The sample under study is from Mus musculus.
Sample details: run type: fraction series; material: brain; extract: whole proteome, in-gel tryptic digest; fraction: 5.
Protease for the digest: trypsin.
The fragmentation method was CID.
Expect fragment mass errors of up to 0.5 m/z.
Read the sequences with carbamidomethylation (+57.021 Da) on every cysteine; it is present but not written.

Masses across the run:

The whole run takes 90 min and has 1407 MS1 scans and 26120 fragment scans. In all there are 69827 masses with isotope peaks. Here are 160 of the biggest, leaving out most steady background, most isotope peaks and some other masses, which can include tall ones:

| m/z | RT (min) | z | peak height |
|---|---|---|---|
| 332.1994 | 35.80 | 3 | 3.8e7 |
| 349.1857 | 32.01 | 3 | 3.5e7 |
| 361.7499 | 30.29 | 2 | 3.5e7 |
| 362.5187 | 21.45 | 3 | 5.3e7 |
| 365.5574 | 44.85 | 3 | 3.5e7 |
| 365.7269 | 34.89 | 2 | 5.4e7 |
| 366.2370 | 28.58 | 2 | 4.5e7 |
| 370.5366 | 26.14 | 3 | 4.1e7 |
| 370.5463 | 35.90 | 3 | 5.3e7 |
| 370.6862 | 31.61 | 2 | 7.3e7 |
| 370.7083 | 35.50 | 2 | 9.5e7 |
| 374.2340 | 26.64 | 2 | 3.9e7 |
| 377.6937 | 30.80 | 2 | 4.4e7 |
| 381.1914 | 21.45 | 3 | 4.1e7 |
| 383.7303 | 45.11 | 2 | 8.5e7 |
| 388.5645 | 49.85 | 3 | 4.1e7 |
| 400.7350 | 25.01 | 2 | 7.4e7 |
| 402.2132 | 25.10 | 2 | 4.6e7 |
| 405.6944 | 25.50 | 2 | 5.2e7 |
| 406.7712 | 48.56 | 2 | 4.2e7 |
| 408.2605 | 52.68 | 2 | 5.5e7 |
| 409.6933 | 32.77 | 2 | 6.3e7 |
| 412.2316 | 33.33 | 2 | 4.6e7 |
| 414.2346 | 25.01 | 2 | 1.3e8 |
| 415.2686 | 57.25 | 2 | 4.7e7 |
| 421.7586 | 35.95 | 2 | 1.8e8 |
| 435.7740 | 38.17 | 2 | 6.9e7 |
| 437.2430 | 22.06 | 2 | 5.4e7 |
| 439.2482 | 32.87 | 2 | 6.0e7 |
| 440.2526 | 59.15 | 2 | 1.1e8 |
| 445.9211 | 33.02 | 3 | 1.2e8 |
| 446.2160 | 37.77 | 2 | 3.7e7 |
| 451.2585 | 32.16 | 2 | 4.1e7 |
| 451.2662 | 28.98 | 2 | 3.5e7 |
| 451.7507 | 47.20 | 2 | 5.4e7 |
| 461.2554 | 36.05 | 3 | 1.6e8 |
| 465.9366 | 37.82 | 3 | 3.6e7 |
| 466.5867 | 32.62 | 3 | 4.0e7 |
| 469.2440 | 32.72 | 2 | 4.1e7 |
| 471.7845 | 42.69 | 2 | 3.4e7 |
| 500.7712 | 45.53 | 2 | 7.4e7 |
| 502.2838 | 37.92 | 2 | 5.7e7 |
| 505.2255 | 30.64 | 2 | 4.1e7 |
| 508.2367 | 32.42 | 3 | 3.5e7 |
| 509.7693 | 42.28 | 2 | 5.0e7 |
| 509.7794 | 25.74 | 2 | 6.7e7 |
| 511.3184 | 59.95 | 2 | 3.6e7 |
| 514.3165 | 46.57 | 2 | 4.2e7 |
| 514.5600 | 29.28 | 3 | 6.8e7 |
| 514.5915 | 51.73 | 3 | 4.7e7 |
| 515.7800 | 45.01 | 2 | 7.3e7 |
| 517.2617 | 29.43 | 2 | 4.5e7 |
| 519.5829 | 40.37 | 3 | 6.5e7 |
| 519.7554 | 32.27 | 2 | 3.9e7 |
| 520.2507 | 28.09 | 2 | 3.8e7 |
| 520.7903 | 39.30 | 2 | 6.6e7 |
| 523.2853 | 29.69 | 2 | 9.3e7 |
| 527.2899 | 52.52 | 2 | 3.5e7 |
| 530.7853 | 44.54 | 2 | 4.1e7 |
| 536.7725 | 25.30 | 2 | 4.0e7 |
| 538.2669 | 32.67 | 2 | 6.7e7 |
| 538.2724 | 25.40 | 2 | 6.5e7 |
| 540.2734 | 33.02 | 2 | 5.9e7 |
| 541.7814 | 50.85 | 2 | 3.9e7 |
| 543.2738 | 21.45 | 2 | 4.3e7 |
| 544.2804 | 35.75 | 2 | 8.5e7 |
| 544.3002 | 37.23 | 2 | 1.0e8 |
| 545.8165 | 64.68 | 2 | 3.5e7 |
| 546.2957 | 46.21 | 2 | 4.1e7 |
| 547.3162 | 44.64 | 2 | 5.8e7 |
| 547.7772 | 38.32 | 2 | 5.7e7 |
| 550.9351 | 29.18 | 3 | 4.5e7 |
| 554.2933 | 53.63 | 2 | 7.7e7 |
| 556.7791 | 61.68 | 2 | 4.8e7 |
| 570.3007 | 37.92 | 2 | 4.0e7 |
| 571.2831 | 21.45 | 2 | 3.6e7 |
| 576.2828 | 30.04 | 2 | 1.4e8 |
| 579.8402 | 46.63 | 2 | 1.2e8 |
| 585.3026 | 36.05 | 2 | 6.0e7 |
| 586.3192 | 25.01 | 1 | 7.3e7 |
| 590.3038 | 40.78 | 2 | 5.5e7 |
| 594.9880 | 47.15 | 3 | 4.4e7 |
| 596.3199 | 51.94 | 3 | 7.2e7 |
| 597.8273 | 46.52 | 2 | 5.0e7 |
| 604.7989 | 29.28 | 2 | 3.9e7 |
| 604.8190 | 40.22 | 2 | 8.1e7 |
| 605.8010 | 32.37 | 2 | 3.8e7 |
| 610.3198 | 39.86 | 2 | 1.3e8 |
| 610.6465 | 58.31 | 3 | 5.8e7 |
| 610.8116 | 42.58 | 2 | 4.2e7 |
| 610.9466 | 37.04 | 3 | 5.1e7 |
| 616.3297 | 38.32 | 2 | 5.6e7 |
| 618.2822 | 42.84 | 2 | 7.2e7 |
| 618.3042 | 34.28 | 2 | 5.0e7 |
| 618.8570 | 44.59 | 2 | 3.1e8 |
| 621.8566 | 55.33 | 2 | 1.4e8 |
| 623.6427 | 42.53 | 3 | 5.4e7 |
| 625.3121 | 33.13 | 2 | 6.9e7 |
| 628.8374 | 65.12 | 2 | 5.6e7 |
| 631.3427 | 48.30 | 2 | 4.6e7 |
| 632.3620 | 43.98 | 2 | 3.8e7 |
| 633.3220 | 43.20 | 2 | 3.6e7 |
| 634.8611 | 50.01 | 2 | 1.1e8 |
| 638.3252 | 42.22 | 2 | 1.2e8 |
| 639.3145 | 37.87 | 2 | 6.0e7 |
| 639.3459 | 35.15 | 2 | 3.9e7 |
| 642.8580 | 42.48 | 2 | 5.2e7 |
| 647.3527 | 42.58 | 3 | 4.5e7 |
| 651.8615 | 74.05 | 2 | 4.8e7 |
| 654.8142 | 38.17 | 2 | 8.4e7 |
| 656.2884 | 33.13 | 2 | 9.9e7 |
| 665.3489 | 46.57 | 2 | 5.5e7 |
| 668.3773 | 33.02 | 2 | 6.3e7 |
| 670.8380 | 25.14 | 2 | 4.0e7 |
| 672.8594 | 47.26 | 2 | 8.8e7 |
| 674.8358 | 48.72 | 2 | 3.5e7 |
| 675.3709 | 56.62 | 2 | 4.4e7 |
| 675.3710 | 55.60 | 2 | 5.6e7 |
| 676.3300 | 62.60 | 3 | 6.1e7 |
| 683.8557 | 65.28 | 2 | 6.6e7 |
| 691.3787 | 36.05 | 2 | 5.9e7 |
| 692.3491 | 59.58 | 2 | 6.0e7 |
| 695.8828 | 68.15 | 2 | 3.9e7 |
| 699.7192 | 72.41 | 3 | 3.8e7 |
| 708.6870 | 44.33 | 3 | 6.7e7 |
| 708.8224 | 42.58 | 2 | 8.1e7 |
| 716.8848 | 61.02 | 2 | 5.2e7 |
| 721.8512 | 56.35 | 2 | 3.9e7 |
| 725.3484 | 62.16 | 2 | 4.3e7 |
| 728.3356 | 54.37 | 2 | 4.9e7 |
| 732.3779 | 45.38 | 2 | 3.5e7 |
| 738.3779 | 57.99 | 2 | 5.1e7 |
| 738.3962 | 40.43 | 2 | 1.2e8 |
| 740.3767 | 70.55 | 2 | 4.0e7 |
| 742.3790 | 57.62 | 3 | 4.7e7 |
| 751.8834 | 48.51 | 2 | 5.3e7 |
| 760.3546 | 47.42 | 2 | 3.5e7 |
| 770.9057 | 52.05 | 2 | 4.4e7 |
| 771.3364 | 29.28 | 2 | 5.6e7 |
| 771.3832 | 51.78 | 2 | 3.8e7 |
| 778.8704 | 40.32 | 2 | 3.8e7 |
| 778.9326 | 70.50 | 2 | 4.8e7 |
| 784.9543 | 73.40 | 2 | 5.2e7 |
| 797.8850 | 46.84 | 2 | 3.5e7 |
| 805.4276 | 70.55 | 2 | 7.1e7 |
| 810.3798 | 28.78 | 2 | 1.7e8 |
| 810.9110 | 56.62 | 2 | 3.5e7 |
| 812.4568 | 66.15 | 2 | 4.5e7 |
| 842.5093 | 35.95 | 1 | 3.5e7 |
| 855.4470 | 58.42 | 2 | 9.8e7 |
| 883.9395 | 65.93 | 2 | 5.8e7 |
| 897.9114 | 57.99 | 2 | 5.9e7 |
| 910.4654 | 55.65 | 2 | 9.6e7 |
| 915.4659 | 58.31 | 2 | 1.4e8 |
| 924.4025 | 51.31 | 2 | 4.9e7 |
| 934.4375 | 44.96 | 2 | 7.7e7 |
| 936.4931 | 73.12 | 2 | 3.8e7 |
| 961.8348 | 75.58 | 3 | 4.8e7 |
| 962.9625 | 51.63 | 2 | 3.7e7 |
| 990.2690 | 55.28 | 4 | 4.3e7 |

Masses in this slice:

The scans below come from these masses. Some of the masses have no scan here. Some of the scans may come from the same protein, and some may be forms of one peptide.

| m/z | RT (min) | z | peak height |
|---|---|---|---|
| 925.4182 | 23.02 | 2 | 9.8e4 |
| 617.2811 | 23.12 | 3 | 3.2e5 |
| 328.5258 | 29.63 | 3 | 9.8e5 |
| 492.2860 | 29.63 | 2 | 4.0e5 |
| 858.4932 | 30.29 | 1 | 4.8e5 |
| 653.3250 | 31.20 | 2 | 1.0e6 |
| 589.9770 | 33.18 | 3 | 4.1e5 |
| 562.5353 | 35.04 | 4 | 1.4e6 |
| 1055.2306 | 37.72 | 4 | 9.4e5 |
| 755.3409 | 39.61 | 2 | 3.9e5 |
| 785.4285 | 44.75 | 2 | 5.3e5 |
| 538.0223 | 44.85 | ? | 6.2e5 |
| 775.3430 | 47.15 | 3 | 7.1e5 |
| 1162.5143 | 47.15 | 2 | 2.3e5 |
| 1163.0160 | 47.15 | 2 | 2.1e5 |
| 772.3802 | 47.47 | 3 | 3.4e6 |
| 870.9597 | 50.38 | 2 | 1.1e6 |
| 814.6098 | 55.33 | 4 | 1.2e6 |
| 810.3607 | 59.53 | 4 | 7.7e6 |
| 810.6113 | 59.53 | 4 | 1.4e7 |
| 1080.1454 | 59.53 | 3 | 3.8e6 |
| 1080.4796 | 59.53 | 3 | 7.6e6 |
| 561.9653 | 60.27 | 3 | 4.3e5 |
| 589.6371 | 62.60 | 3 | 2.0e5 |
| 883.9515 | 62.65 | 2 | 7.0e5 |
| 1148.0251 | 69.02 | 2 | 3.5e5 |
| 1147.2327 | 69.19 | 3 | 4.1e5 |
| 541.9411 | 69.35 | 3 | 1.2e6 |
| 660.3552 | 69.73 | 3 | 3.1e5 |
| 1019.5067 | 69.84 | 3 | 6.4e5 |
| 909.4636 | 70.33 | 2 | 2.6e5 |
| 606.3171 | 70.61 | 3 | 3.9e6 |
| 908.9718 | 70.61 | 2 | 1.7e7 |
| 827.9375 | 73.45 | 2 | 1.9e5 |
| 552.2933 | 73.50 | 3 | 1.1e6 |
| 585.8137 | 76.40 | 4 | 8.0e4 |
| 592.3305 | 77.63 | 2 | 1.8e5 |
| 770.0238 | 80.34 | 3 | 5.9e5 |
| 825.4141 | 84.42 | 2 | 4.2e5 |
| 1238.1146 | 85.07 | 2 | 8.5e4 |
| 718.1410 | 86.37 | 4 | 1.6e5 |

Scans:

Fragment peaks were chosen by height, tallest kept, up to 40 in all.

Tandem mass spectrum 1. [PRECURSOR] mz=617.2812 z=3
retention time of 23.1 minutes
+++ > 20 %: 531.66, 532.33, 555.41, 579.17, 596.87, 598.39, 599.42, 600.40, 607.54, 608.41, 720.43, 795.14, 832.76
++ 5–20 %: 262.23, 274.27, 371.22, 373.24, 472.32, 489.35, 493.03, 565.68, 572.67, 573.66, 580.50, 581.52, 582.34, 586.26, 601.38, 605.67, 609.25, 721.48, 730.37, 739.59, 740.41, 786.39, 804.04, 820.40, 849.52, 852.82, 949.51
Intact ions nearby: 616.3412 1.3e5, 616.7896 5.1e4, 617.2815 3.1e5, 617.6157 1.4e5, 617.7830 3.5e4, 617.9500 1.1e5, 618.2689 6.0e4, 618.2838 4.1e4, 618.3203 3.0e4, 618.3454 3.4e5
Peptide candidates:
* DAGEKDKEQELSEEDK: high
Fragment annotation:
ion	m/z
y15 3+	579.17
y5	607.54
b6-H2O	598.39
y14 3+	555.41
b14 2+ or y13-H2O 2+	795.14
y14 2+	832.76
y6	720.43
b15 2+	852.82
y12 2+	739.59
y2	262.23
y7	849.52
b10 2+	565.68
y13 2+	804.04
y8 2+	489.35

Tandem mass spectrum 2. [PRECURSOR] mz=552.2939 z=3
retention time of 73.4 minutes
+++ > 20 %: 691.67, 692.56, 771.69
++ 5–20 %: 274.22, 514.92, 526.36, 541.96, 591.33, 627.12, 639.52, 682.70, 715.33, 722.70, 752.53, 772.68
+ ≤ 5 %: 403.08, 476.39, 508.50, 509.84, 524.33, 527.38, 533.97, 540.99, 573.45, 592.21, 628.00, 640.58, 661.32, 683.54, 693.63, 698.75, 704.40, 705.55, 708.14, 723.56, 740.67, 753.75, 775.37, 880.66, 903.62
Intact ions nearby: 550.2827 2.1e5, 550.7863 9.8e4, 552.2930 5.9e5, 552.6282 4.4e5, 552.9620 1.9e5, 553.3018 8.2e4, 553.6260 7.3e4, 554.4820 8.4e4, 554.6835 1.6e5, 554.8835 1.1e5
Peptide candidates:
* LCEAVMAQILEHLK: high
Fragment annotation:
ion	m/z
y12 2+	691.67
y13 2+	771.69
y11 2+	627.12
y5	639.52
y9 2+	541.96
b2	274.22
y6	752.53
y4	526.36
b6	704.40
b8	903.62
y8 2+	476.39
b5	573.45
y5 isotope	640.58
y7	880.66
b7	775.37

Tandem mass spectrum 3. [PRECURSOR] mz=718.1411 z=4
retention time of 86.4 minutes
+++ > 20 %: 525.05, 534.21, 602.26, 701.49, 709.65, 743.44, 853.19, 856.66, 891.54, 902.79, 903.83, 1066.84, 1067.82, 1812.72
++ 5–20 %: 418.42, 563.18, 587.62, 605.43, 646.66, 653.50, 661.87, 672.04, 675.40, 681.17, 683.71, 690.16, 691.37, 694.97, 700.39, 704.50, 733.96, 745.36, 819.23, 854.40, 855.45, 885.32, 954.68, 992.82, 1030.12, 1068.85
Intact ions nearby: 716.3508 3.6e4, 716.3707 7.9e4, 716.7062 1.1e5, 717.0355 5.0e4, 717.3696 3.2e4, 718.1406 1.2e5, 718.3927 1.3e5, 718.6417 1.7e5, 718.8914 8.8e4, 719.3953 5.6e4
Peptide candidates: no peptide assigned

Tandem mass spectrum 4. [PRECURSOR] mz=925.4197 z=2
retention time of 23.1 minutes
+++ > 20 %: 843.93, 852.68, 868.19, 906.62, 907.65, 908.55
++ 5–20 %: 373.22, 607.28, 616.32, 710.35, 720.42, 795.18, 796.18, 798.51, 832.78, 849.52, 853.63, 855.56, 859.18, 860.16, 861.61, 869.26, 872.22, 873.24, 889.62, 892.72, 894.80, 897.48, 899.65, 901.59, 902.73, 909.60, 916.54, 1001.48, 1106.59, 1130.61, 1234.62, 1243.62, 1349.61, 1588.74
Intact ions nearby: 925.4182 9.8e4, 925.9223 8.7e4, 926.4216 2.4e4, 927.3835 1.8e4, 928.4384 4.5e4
The same neutral mass as scan 1, in a different charge state and at about the same time. The peaks in common include that scan's b15 2+, y5, y6, y7 and y14 2+.
Peptide candidates:
* DAGEKDKEQELSEEDK: high
Fragment annotation:
ion	m/z
y15 2+	868.19
b15 2+	852.68
y10	1234.62
y6	720.42
y5	607.28
b14 2+ or y13-H2O 2+	795.18
y14 2+	832.78
y15-H2O 2+	859.18
y11	1349.61
y7	849.52
precursor-H2O 2+	916.54
y9	1106.59
b11	1243.62
b6	616.32
b9	1001.48
b10	1130.61
b8-H2O	855.56

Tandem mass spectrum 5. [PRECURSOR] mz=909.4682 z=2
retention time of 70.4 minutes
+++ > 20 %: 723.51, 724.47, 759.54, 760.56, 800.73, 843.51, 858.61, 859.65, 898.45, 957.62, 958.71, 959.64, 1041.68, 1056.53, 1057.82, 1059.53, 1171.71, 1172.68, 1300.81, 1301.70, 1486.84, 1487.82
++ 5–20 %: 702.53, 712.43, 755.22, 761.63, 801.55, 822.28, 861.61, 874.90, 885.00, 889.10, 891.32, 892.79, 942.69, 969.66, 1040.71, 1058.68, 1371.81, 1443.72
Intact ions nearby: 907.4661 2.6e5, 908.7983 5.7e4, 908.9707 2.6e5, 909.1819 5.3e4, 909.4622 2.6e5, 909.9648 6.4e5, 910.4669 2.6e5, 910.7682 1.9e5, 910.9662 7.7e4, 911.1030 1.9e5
Peptide candidates:
* MSIN[Deamidated]AEDVVVGDLVEVK: medium
* MSINAEDVVVGDLVEVK isolated at M+1: very low
Fragment annotation, taking the likeliest candidate:
ion	m/z
y7	759.54
y8	858.61
y9	957.62
y15 2+	800.73
y12	1300.81
y7 isotope	760.56
y9 isotope	958.71
y11	1171.71
y8 isotope	859.65
y14	1486.84
y11 isotope	1172.68
y12 isotope	1301.70
b10	1059.53
y14 isotope	1487.82
b8-H2O	843.51
y13	1371.81
b14	1443.72
y6	702.53

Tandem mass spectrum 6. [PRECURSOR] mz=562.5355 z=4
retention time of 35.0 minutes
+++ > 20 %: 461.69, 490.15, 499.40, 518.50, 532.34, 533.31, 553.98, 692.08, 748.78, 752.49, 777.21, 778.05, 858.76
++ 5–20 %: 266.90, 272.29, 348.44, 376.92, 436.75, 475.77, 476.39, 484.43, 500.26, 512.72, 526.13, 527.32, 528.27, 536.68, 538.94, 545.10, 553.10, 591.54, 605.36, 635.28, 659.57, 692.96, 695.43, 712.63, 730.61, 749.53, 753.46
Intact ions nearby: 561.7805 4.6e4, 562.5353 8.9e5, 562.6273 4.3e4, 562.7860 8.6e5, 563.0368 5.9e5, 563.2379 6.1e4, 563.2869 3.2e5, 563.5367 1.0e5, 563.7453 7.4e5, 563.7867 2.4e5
Peptide candidates: none found

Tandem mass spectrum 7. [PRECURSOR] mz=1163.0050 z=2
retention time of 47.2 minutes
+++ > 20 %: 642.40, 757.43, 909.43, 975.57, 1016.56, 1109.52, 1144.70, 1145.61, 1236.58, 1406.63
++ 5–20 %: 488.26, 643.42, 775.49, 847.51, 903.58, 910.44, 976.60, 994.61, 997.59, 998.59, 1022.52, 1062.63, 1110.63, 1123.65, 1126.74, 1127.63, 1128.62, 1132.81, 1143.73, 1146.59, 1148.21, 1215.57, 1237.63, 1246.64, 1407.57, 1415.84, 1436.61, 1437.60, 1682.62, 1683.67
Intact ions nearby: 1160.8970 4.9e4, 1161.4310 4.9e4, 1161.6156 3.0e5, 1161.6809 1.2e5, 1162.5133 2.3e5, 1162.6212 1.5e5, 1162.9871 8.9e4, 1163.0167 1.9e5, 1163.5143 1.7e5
Peptide candidates:
* SLMLENTECHSIYEESPER isolated at M+1: low
* SLMLEN[Deamidated]TECHSIYEESPER: very low
Fragment annotation, taking the likeliest candidate:
ion	m/z
y7	909.43
y9	1109.52
y11	1406.63
y9 isotope	1110.63
y7 isotope	910.44
y10	1246.64
y17 2+	1062.63
y8	1022.52
y4	488.26
b10	1215.57
y11 isotope	1407.57

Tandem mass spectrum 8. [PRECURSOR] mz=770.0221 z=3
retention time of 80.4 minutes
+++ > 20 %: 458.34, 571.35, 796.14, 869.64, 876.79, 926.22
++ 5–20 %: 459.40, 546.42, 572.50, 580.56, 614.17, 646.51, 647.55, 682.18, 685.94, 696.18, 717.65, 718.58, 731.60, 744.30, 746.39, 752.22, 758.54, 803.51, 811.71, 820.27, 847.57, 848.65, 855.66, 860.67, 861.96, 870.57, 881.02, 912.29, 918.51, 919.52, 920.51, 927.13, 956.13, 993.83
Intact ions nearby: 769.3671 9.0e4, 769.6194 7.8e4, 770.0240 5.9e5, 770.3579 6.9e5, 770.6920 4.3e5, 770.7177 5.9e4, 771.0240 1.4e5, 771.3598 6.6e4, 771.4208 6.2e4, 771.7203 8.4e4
Peptide candidates:
* VHCFEEVCVMVAEFIPADR: fairly high
Fragment annotation:
ion	m/z
b15 2+	926.22
y4	458.34
b14 2+	869.64
y5	571.35
b13 2+	796.14
y6	718.58
y7	847.57
b12 2+	731.60
y4 isotope	459.40
y8	918.51
b10 2+	646.51
b11 2+	696.18
y8 isotope	919.52
y7 isotope	848.65
y5 isotope	572.50

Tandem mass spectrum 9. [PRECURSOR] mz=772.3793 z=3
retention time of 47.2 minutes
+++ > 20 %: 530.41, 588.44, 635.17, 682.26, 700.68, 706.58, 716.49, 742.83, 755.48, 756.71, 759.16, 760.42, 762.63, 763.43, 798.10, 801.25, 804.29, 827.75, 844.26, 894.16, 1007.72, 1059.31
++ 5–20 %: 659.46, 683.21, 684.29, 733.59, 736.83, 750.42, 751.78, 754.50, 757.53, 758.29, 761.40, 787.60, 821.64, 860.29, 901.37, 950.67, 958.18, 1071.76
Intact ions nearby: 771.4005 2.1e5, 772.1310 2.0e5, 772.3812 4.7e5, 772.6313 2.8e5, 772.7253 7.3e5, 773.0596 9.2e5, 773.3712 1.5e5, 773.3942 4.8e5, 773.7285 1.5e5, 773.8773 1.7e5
Peptide candidates: unassigned

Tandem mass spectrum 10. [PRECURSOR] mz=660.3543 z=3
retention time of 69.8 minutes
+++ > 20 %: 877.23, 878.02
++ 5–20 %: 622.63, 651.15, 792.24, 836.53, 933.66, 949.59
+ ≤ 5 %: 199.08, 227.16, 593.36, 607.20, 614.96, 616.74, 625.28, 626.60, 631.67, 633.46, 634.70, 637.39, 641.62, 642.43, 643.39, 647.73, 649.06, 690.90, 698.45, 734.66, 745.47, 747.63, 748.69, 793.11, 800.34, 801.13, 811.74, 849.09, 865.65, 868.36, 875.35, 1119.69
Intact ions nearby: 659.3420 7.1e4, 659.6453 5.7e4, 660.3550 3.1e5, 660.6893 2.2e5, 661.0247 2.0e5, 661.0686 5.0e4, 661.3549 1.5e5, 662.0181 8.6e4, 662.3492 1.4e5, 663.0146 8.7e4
Peptide candidates:
* IIGLDSGFIPSVQDFDKK: fairly high
Fragment annotation:
ion	m/z
y16 2+	877.23
y14 2+	792.24
y17 2+	933.66
y13 2+	734.66
b2	227.16

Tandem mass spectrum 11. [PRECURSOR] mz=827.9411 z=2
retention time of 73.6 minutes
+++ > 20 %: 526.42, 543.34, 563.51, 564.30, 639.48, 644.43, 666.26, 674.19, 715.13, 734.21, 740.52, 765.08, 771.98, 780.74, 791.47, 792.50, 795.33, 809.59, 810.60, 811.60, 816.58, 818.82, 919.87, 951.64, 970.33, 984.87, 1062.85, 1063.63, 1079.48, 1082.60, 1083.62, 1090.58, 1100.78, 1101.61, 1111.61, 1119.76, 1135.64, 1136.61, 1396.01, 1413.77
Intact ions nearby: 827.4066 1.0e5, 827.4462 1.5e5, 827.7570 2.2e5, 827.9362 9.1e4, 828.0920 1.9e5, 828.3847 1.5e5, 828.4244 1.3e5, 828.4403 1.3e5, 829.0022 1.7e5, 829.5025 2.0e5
Peptide candidates:
* LCEAVMAQILEHLK: fairly high
Fragment annotation:
ion	m/z
y9	1082.60
precursor-H2O 2+	818.82
y9 isotope	1083.62
y5	639.48
y8	951.64
b10-H2O	1111.61
y4	526.42

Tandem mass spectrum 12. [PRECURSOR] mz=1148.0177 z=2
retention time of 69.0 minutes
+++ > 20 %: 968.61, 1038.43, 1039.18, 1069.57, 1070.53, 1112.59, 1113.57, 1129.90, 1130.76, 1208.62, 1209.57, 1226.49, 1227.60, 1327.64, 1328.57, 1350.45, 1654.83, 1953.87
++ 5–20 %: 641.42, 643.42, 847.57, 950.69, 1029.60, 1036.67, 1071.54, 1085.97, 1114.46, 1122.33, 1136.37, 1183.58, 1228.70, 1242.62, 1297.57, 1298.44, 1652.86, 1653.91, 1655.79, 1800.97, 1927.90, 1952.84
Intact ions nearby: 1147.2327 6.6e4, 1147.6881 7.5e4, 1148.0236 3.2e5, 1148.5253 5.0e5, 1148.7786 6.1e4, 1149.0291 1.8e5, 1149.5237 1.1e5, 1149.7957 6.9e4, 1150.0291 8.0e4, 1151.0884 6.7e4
Peptide candidates:
* TLQPSNPTEGSNPDTLFQFSD: fairly high
Fragment annotation:
ion	m/z
y9	1069.57
b12	1226.49
y12	1327.64
y9 isotope	1070.53
b12 isotope	1227.60
b9	968.61
b11	1112.59
y12 isotope	1328.57
y15	1654.83
b11 isotope	1113.57
y18 isotope	1953.87
b12-H2O	1208.62
y10	1183.58
y18	1952.84
b6	641.42
b18	1927.90
b16	1652.86
y15 isotope	1655.79
y5	643.42

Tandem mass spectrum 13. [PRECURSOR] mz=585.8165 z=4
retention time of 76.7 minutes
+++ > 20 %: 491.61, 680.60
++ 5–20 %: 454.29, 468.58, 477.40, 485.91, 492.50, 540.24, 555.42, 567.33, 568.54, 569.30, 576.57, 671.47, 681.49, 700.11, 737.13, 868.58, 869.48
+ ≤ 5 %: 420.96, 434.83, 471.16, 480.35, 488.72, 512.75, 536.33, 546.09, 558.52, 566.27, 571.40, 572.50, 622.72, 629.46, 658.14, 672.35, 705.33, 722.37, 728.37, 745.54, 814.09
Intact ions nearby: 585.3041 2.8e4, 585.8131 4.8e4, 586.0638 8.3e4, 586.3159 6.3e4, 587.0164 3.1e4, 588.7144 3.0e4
Peptide candidates:
* LHLILDYIN[Deamidated]GGELFTHLSQR: medium
* LHLILDYINGGELFTHLSQR isolated at M+1: very low
Fragment annotation, taking the likeliest candidate:
ion	m/z
y12 2+	680.60
b8 2+ or y13 3+	491.61
b7	868.58
b4	477.40
y13 2+	737.13
y12 3+	454.29
b7 isotope	869.48
b6	705.33

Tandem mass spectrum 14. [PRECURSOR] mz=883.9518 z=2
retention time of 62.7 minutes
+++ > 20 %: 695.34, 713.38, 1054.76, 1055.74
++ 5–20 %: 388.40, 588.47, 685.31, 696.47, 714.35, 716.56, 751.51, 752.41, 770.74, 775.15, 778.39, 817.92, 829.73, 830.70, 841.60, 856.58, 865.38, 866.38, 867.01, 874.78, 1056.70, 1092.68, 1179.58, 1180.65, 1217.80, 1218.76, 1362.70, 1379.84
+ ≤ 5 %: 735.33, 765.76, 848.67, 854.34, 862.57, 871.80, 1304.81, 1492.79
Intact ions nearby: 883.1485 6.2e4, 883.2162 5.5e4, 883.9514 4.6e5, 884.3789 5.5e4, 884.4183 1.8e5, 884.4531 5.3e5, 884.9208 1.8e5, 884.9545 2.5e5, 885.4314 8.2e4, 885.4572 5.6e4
Peptide candidates:
* AFEDSYPQLQSIIQK: high
Fragment annotation:
ion	m/z
y9	1054.76
y9 isotope	1055.74
b6	713.38
b6-H2O	695.34
b10	1179.58
y6	716.56
y10	1217.80
y5	588.47
a6	685.31
y10 isotope	1218.76
y13 2+	775.15
b6 isotope	714.35
b6-H2O isotope	696.47
b12	1379.84
b10 isotope	1180.65
y7	829.73
y3	388.40
b12-NH3	1362.70
y11	1304.81
b13	1492.79
y14 2+	848.67

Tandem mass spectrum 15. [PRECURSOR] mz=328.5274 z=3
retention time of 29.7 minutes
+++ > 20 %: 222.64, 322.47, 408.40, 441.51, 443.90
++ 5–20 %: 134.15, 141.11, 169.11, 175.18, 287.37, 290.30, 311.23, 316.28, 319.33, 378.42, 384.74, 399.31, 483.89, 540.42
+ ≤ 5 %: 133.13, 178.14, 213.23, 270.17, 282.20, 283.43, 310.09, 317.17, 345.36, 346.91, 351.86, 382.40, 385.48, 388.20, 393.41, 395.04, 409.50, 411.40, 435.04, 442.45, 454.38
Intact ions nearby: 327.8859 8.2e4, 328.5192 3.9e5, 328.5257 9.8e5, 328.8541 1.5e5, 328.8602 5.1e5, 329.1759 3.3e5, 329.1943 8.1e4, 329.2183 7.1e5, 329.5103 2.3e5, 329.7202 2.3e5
Peptide candidates:
* PALEELRR: fairly high
Fragment annotation:
ion	m/z
y7 2+	443.90
y6 2+	408.40
precursor-H2O 3+	322.47
y3 2+	222.64
y6-H2O 2+	399.31
b5	540.42
y4 2+	287.37
b2	169.11
a2	141.11
y1	175.18
y5 2+	351.86
b3	282.20

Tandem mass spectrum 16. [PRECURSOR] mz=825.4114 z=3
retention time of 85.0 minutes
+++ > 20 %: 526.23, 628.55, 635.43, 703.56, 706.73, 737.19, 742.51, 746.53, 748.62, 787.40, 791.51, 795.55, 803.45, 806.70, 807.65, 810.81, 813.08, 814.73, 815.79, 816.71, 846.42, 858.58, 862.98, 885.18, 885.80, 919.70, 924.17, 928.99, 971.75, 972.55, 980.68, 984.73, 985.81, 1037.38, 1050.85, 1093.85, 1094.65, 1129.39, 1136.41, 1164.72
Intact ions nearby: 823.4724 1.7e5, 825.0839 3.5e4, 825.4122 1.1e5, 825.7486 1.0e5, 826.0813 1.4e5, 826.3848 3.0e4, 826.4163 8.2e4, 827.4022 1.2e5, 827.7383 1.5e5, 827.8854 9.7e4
Peptide candidates:
* LANDADEELNSCSAVAWLILAAK: fairly high
Fragment annotation:
ion	m/z
b19 2+	1037.38
y8	885.80
y7	814.73
b14-H2O 2+	737.19
b18 2+	980.68
b17 2+	924.17
y9	984.73
y7 isotope	815.79
b15 2+	795.55
b20 2+	1093.85
b9 or b18-H2O 2+	971.75
y9 isotope	985.81
b21 2+	1129.39
b8	858.58
y6	628.55
b22 2+	1164.72

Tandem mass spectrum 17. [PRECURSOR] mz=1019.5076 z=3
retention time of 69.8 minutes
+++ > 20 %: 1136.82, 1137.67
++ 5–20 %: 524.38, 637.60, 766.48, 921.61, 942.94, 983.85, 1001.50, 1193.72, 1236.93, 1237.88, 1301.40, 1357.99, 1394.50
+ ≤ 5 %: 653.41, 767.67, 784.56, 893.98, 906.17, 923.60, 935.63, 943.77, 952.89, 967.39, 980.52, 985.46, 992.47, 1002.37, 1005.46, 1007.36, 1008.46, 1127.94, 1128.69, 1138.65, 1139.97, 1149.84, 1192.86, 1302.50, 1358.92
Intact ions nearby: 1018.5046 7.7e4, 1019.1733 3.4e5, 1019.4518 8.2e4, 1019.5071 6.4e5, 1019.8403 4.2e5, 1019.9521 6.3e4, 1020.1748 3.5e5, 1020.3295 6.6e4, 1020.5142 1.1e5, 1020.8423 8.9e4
Peptide candidates:
* DIILESIPTDNPGAHSN[Deamidated]LYILTGHQSSY: medium
* DIILESIPTDN[Deamidated]PGAHSNLYILTGHQSSY: very low
Fragment annotation, taking the likeliest candidate:
ion	m/z
y21 2+	1136.82
y23 2+	1236.93
y24 2+	1301.40
y22 2+	1193.72
b7-H2O	766.48
y25 2+	1357.99
y17 2+	923.60
y18 2+	980.52
y9	1005.46
b7	784.56
b7-H2O isotope	767.67
b6-H2O	653.41

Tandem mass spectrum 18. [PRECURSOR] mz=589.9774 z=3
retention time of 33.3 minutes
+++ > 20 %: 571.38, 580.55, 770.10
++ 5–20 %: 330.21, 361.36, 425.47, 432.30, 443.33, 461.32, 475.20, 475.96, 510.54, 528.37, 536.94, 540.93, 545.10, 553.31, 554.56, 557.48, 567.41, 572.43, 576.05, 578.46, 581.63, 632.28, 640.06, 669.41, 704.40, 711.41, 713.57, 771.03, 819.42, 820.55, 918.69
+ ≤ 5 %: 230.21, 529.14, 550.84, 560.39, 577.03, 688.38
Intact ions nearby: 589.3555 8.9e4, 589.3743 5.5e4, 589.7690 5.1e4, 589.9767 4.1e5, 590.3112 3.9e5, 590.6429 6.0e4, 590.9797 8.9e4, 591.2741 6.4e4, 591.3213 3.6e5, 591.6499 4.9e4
Peptide candidates:
* TKLEQLHVMQEQQR: high
Fragment annotation:
ion	m/z
y12 2+	770.10
b6 or y11 2+	713.57
y6	819.42
b9 3+	361.36
y7	918.69
b9 2+	540.93
b8 2+	475.20
y8 2+	528.37
y10-H2O 2+	640.06
b11 2+	669.41
y6 isotope	820.55
y5	688.38
y4	560.39
b2	230.21

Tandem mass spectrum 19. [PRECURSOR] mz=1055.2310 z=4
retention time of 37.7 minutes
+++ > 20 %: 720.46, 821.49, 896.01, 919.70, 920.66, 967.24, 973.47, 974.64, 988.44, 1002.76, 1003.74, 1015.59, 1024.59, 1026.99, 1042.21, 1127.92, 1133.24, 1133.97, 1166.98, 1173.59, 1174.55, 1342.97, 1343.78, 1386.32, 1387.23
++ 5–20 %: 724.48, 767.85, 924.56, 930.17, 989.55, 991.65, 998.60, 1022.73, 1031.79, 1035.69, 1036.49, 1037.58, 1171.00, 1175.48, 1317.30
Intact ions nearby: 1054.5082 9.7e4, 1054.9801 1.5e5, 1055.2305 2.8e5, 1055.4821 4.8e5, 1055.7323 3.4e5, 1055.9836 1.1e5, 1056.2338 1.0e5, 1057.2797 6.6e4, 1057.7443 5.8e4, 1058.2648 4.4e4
Peptide candidates:
* NPGSTNHIPFHEDSPCGSQNSSEHSVIKPSPGDSSGNLSR isolated at M+1: low
* NPGSTNHIPFHEDSPCGSQN[Deamidated]SSEHSVIKPSPGDSSGNLSR: very low
Fragment annotation, taking the likeliest candidate:
ion	m/z
y12	1173.59
y12 isotope	1174.55
y27 2+	1386.32
b25-H2O 2+	1343.78
y7	720.46
y26 2+	1342.97
b16 2+	896.01
b8	821.49
b33 3+ or b22-H2O 2+	1166.98
b17 2+ or y27 3+	924.56
y37 3+	1317.30
a10	1037.58
y33 3+	1171.00

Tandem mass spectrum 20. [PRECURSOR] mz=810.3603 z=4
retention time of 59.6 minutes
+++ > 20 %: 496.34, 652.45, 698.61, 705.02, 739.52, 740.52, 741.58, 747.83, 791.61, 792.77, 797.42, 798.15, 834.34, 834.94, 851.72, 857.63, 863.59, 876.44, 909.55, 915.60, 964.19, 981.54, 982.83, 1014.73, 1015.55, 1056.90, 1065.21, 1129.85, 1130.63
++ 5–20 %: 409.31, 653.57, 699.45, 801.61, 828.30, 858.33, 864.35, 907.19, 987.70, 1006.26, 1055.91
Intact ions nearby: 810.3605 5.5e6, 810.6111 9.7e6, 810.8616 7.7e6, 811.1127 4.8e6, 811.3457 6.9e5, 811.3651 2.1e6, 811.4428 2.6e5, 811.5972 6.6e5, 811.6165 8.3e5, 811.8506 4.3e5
Peptide candidates:
* MTVAHMWFDNQIHEADTTENQSGVSFDK: fairly high
Fragment annotation:
ion	m/z
y7	739.52
b21 3+	834.34
b20 3+	791.61
b19 2+	1129.85
b17 2+	1014.73
b18 2+	1065.21
y7 isotope	740.52
y6	652.45
y4	496.34
y9	981.54
b16 2+	964.19
y3	409.31

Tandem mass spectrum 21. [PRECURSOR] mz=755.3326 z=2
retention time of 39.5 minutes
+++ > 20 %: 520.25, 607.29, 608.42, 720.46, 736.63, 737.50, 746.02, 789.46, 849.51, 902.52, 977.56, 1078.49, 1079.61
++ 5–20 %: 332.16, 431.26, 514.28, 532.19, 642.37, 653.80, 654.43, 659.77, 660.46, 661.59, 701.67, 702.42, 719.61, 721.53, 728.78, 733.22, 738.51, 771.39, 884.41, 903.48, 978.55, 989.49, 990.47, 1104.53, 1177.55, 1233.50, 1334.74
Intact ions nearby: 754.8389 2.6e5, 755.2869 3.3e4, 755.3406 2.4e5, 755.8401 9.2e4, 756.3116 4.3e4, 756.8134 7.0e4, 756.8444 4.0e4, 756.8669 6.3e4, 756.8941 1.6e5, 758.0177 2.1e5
Peptide candidates:
* SDEVTQEISDETR isolated at M+1: fairly high
Fragment annotation:
ion	m/z
y5	607.29
precursor-H2O 2+	746.02
y9	1078.49
b8	902.52
y6	720.46
y7	849.51
y4	520.25
y8	977.56
y9 isotope	1079.61
y5 isotope	608.42
b7	789.46
b8 isotope	903.48
b4	431.26
b9	989.49
b8-H2O	884.41
b6	660.46
y8 isotope	978.55
y11 2+	653.80
b9 isotope	990.47
b3	332.16
b6-H2O	642.37
b11	1233.50
y10	1177.55
y6 isotope	721.53
b10	1104.53
b5-H2O	514.28
b7-H2O	771.39
b5	532.19
b12	1334.74

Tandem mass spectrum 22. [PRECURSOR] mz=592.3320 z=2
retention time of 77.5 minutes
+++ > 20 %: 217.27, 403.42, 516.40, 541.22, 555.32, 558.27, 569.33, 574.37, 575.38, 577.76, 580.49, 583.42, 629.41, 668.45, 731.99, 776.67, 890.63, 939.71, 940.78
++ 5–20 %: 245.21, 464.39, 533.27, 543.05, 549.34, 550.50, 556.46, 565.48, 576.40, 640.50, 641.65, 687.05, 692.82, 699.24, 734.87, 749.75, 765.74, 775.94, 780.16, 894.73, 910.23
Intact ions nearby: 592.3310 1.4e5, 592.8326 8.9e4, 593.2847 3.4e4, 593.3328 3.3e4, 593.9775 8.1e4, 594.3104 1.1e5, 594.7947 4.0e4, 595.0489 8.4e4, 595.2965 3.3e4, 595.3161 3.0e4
Peptide candidates:
* MIYFLLLDR: high
Fragment annotation:
ion	m/z
y7	939.71
precursor-H2O 2+	583.42
y4	516.40
y7 isotope	940.78
b5	668.45
y6	776.67
y5	629.41
a2	217.27
y3	403.42
b4	555.32
b7	894.73
b2	245.21

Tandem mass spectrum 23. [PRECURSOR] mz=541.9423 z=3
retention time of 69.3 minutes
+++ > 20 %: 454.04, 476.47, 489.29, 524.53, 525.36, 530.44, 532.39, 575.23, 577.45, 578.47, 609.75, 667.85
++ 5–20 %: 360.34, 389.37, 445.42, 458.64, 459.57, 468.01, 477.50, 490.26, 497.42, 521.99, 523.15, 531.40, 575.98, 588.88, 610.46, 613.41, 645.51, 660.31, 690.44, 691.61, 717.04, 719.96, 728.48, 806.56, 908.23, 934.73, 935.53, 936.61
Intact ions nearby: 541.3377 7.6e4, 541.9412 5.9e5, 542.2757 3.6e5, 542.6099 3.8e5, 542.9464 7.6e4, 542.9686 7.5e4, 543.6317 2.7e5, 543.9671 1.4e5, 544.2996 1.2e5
Peptide candidates:
* CKSTVNFPCGKLGR: fairly high
Fragment annotation:
ion	m/z
y5	530.44
y8 2+ or b8 2+	468.01
y8 or b8	934.73
y5 isotope	531.40
y6 or b6	690.44

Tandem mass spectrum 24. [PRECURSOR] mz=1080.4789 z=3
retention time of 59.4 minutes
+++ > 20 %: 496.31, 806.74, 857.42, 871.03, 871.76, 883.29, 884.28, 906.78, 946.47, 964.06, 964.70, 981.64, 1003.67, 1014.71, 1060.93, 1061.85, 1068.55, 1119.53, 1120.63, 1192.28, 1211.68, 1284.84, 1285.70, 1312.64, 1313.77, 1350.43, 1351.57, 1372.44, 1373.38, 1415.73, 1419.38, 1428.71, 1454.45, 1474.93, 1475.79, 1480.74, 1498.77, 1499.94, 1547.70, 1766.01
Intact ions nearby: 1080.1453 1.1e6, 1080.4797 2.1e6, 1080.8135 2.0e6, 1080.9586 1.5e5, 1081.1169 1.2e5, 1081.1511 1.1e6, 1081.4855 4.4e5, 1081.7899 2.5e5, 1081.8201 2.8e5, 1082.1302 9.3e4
Peptide candidates:
* MTVAHMWFDN[Deamidated]QIHEADTTENQSGVSFDK: medium
* MTVAHMWFDNQ[Deamidated]IHEADTTENQSGVSFDK: very low
Fragment annotation, taking the likeliest candidate:
ion	m/z
y19 2+	1060.93
y23 2+	1350.43
b24 2+	1372.44
y12	1312.64
b9	1119.53
y16 2+	883.29
b16 2+	964.70
b15 2+	906.78
y12 isotope	1313.77
y14	1498.77
y24 2+	1419.38
b14 2+	871.76
b9 isotope	1120.63
y21 2+	1192.28
y9	981.64
y14 isotope	1499.94
y18 2+	1003.67
y4	496.31
y25 2+	1454.45
b12	1475.79
y11	1211.68
b7	857.42
y24 3+	946.47
b26-H2O 2+ or y14-H2O	1480.74

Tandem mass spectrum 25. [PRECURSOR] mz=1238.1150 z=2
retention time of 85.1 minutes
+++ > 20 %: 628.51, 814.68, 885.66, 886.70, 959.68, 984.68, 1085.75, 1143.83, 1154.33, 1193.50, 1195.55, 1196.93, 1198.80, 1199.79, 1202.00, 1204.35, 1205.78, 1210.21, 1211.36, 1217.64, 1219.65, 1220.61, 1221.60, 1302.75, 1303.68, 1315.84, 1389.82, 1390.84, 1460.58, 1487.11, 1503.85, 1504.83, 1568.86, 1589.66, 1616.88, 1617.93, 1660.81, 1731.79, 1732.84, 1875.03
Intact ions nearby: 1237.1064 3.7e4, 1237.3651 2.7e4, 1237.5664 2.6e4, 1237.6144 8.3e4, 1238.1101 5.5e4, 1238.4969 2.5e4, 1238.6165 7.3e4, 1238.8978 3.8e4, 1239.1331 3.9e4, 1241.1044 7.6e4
Peptide candidates:
* LANDADEELNSCSAVAWLILAAK isolated at M+1: fairly high
Fragment annotation:
ion	m/z
y13	1389.82
y14 isotope	1504.83
y14	1503.85
y8	885.66
y13 isotope	1390.84
y15	1616.88
y12	1302.75
y7	814.68
b15	1589.66
y8 isotope	886.70
y15 isotope	1617.93
y9	984.68
b10	1085.75
y17	1875.03
y6	628.51
y12 isotope	1303.68
b16	1660.81

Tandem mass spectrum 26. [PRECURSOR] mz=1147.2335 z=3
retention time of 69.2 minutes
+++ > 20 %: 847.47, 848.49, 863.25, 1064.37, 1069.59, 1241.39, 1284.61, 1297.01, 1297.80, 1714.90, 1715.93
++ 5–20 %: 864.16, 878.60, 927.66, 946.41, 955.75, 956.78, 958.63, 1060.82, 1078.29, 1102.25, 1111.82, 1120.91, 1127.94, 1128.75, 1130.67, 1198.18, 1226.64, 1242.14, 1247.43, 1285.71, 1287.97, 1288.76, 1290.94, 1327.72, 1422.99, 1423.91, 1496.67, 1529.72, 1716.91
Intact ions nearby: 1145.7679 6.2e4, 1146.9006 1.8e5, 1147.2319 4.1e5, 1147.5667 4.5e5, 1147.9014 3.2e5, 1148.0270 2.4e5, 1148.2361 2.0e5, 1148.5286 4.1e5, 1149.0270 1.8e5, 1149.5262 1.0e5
Peptide candidates:
* AASAFFTYVSLN[Deamidated]QEGKPM[Oxidation]PVPQLVPETEDEK: very low
* AASAFFTYVSLNQEGKPM[Oxidation]PVPQLVPETEDEK isolated at M+1: very low
* AASAFFTYVSLNQEGKPM[Oxidation]PVPQ[Deamidated]LVPETEDEK: very low
* AASAFFTYVSLNQ[Deamidated]EGKPM[Oxidation]PVPQLVPETEDEK: very low
Fragment annotation, taking the likeliest candidate:
ion	m/z
y7	847.47
b24 2+	1297.01
y7 isotope	848.49
y11	1284.61
y15 2+	863.25
y22 2+	1241.39
b20-H2O 2+	1069.59
y11 isotope	1285.71
y21 2+	1198.18
b9	958.63
y17 2+	955.75
y8	946.41
y26 2+	1496.67
a11	1130.67

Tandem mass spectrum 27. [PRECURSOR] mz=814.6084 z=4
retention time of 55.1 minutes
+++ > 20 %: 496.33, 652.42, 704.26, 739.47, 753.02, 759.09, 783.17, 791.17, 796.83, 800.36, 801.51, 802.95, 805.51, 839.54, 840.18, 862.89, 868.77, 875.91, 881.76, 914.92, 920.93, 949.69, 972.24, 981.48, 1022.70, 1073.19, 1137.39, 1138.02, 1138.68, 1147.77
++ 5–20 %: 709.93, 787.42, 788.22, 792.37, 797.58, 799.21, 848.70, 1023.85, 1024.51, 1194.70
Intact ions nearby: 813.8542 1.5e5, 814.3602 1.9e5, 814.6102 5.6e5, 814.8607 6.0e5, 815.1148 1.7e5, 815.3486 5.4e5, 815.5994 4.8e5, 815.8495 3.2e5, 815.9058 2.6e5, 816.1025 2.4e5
Peptide candidates:
* MTVAHM[Oxidation]WFDN[Deamidated]QIHEADTTENQSGVSFDK: very low
* M[Oxidation]TVAHMWFDN[Deamidated]QIHEADTTENQSGVSFDK: very low
* M[Oxidation]TVAHMWFDNQIHEADTTENQSGVSFDK isolated at M+1: very low
* M[Oxidation]TVAHMWFDNQ[Deamidated]IHEADTTENQSGVSFDK: very low
Fragment annotation, taking the likeliest candidate:
ion	m/z
b22 3+	868.77
y7	739.47
b15 2+	914.92
b19 2+	1138.02
b24 3+	920.93
y4	496.33
y6	652.42
b19 3+	759.09
y9	981.48

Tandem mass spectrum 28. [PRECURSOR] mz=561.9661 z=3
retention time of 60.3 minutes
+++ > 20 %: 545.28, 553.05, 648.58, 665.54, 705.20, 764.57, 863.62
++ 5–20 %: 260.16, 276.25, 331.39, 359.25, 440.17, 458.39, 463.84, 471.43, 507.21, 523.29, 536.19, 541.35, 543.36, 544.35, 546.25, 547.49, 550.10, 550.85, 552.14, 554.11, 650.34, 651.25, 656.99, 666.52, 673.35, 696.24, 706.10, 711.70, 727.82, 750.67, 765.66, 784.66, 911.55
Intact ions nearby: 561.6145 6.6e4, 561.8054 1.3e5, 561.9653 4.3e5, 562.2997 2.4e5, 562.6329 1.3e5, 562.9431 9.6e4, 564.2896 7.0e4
Peptide candidates: unassigned

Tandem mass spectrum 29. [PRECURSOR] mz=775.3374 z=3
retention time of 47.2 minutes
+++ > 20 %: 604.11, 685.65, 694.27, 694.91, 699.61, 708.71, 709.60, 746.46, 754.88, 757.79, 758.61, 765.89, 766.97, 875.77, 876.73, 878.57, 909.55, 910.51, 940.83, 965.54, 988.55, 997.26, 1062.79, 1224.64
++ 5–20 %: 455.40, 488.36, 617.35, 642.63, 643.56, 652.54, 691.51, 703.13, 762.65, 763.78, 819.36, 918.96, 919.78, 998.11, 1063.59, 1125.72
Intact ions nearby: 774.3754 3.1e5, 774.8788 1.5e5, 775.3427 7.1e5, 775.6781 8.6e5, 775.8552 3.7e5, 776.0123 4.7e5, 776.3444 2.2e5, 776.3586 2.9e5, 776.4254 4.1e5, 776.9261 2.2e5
Peptide candidates:
* SLMLENTECHSIYEESPER: fairly high
Fragment annotation:
ion	m/z
y7	909.55
b12 2+	708.71
b12-H2O 2+	699.61
y15 2+	940.83
y16 2+	997.26
y17 2+	1062.79
y7 isotope	910.51
y14 2+	875.77
y11-H2O 2+	694.91
y6	746.46
y5	617.35
b15 2+	918.96
y4	488.36
y7 2+	455.40

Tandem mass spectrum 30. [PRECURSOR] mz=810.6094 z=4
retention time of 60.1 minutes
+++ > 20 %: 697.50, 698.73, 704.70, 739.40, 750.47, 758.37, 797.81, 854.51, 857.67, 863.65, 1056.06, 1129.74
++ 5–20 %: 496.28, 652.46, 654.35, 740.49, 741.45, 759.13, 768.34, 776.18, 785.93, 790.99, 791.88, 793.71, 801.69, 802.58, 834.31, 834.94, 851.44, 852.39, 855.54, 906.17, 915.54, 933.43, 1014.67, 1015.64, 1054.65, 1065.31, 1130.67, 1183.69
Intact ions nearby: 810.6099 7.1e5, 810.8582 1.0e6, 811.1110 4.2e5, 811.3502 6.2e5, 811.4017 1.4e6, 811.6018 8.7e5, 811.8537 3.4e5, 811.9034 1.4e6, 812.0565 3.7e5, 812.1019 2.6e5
Peptide candidates:
* MTVAHMWFDNQIHEADTTENQSGVSFDK isolated at M+1: low
* MTVAHMWFDNQIHEADTTEN[Deamidated]QSGVSFDK: very low
* MTVAHMWFDN[Deamidated]QIHEADTTENQSGVSFDK: very low
* MTVAHMWFDNQIHEADTTENQ[Deamidated]SGVSFDK: very low
Fragment annotation, taking the likeliest candidate:
ion	m/z
b19 2+	1129.74
y7	739.40
b18-H2O 2+	1056.06
b18 2+	1065.31
y4	496.28
y6	652.46
b17 2+	1014.67
b21 3+	834.31

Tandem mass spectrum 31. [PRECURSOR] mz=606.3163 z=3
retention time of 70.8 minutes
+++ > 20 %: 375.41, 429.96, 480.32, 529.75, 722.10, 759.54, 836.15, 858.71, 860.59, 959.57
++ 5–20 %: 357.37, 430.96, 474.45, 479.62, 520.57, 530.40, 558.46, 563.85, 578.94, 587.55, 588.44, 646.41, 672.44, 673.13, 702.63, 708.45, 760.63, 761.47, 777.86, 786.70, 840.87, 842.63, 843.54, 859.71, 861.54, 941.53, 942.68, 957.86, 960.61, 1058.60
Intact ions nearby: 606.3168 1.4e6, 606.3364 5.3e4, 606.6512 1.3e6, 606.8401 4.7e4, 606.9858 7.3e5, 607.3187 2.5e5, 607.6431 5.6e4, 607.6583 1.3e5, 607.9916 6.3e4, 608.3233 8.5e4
Peptide candidates:
* MSINAEDVVVGDLVEVK: high
Fragment annotation:
ion	m/z
y7	759.54
b9 2+	480.32
b14 2+	722.10
y8	858.71
b10 2+	529.75
b9	959.57
b16 2+	836.15
b8	860.59
y8 2+	429.96
y3	375.41
y6	702.63
y7 isotope	760.63
b11 2+	558.46
b13 2+	672.44
b15 2+	786.70
y9 2+	479.62
y4	474.45
b8 isotope	861.54
b10	1058.60
y16 2+ or b8-NH3	843.54
b9 isotope	960.61
b9-H2O	941.53
b8-H2O	842.63
y8 isotope	859.71
y9	957.86
y3-H2O	357.37
y5	587.55
b6	646.41

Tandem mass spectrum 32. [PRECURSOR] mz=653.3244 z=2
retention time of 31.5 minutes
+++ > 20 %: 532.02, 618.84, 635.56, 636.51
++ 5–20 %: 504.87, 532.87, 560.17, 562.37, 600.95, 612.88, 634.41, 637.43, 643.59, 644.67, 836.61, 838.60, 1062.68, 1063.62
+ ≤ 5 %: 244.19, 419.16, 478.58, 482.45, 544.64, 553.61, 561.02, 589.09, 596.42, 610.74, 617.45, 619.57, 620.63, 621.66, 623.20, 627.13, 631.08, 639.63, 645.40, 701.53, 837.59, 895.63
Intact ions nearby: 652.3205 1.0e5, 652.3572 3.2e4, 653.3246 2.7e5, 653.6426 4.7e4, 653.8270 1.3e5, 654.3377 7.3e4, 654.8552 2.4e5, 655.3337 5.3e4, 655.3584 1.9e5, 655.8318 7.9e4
Peptide candidates:
* NEPEPEQPIPR: very low
Fragment annotation:
ion	m/z
y9 2+	532.02
y9	1062.68
y7	836.61
y9 isotope	1063.62
y7 isotope	837.59
b2	244.19
y4	482.45
y10 2+	596.42

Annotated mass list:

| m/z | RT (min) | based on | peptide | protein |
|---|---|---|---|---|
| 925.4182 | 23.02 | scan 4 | DAGEKDKEQELSEEDK | Psmd2 |
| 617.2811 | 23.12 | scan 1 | DAGEKDKEQELSEEDK | Psmd2 |
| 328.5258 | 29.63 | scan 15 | PALEELRR | Psmd2 |
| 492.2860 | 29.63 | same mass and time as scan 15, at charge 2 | PALEELRR | Psmd2 |
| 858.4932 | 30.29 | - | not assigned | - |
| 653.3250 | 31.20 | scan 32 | NEPEPEQPIPR (only a guess) | Brsk2, if the peptide is right |
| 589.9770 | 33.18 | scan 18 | TKLEQLHVMQEQQR | Scyl2 |
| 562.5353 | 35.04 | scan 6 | not assigned | - |
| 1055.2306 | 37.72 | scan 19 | NPGSTNHIPFHEDSPCGSQNSSEHSVIKPSPGDSSGNLSR isolated at M+1 (uncertain) | Wdr47, if the peptide is right |
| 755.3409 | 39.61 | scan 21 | SDEVTQEISDETR isolated at M+1 | Map4k5 |
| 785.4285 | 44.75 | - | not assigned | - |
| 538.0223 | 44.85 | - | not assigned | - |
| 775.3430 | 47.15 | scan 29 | SLMLENTECHSIYEESPER | Wdr47 |
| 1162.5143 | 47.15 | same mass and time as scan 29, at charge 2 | SLMLENTECHSIYEESPER | Wdr47 |
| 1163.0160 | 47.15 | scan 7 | SLMLENTECHSIYEESPER isolated at M+1 (uncertain) | Wdr47 |
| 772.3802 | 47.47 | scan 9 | not assigned | - |
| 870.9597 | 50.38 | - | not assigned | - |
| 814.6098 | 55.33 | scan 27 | MTVAHM[Oxidation]WFDN[Deamidated]QIHEADTTENQSGVSFDK (only a guess) | Atp1a1, if the peptide is right |
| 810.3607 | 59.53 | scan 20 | MTVAHMWFDNQIHEADTTENQSGVSFDK | Atp1a1 |
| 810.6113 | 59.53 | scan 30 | MTVAHMWFDNQIHEADTTENQSGVSFDK isolated at M+1 (only a guess) | Atp1a1, if the peptide is right |
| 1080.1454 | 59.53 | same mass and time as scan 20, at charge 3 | MTVAHMWFDNQIHEADTTENQSGVSFDK | Atp1a1 |
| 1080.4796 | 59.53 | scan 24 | MTVAHMWFDN[Deamidated]QIHEADTTENQSGVSFDK (site uncertain) | Atp1a1 |
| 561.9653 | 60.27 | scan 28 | not assigned | - |
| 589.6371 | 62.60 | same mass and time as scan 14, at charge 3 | AFEDSYPQLQSIIQK | Vps35l |
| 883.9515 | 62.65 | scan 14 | AFEDSYPQLQSIIQK | Vps35l |
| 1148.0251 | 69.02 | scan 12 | TLQPSNPTEGSNPDTLFQFSD | Rps6ka5 |
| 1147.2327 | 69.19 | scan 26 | AASAFFTYVSLN[Deamidated]QEGKPM[Oxidation]PVPQLVPETEDEK (only a guess) | Acot7, if the peptide is right |
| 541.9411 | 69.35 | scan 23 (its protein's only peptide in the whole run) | CKSTVNFPCGKLGR | Proc (rests on one peptide) |
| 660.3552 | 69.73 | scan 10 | IIGLDSGFIPSVQDFDKK | Osbpl9 |
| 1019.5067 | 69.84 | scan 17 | DIILESIPTDNPGAHSN[Deamidated]LYILTGHQSSY (uncertain) | Map4k2 |
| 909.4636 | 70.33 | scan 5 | MSIN[Deamidated]AEDVVVGDLVEVK (uncertain) | Atp1a1 |
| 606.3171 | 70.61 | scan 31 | MSINAEDVVVGDLVEVK | Atp1a1 |
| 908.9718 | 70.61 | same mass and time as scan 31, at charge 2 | MSINAEDVVVGDLVEVK | Atp1a1 |
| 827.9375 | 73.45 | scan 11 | LCEAVMAQILEHLK | Vps35l |
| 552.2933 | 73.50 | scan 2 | LCEAVMAQILEHLK | Vps35l |
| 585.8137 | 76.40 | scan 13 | LHLILDYIN[Deamidated]GGELFTHLSQR (uncertain) | Rps6ka5, if the peptide is right |
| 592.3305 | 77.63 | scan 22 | MIYFLLLDR | Brsk2 |
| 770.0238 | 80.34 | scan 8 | VHCFEEVCVMVAEFIPADR | Wdr47 |
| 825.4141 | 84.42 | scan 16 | LANDADEELNSCSAVAWLILAAK | Wfs1 |
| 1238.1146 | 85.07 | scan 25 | LANDADEELNSCSAVAWLILAAK isolated at M+1 | Wfs1 |
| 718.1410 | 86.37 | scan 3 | not assigned | - |

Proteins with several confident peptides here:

- Scans 1, 4 and 15: 2 peptides of 26S proteasome non-ATPase regulatory subunit 2 (Psmd2, Q8VDM4). These scans cover residues 35-50 and 73-80 of its 908 residues.
- Scans 2, 11 and 14: 2 peptides of VPS35 endosomal protein-sorting factor-like (Vps35l, Q8BWQ6). These scans cover residues 538-552 and 863-876 of its 963 residues.
- Scans 5, 20, 24 and 31: 2 peptides of Sodium/potassium-transporting ATPase subunit alpha-1 (Atp1a1, Q8VDN2). These scans cover residues 178-194 and 386-413 of its 1023 residues. Scans 27 and 30 may belong here too.
- Scans 7, 8 and 29: 2 peptides of WD repeat-containing protein 47 (Wdr47, Q8CGF6). These scans cover residues 162-180 and 359-377 of its 920 residues. Scan 19 may belong here too.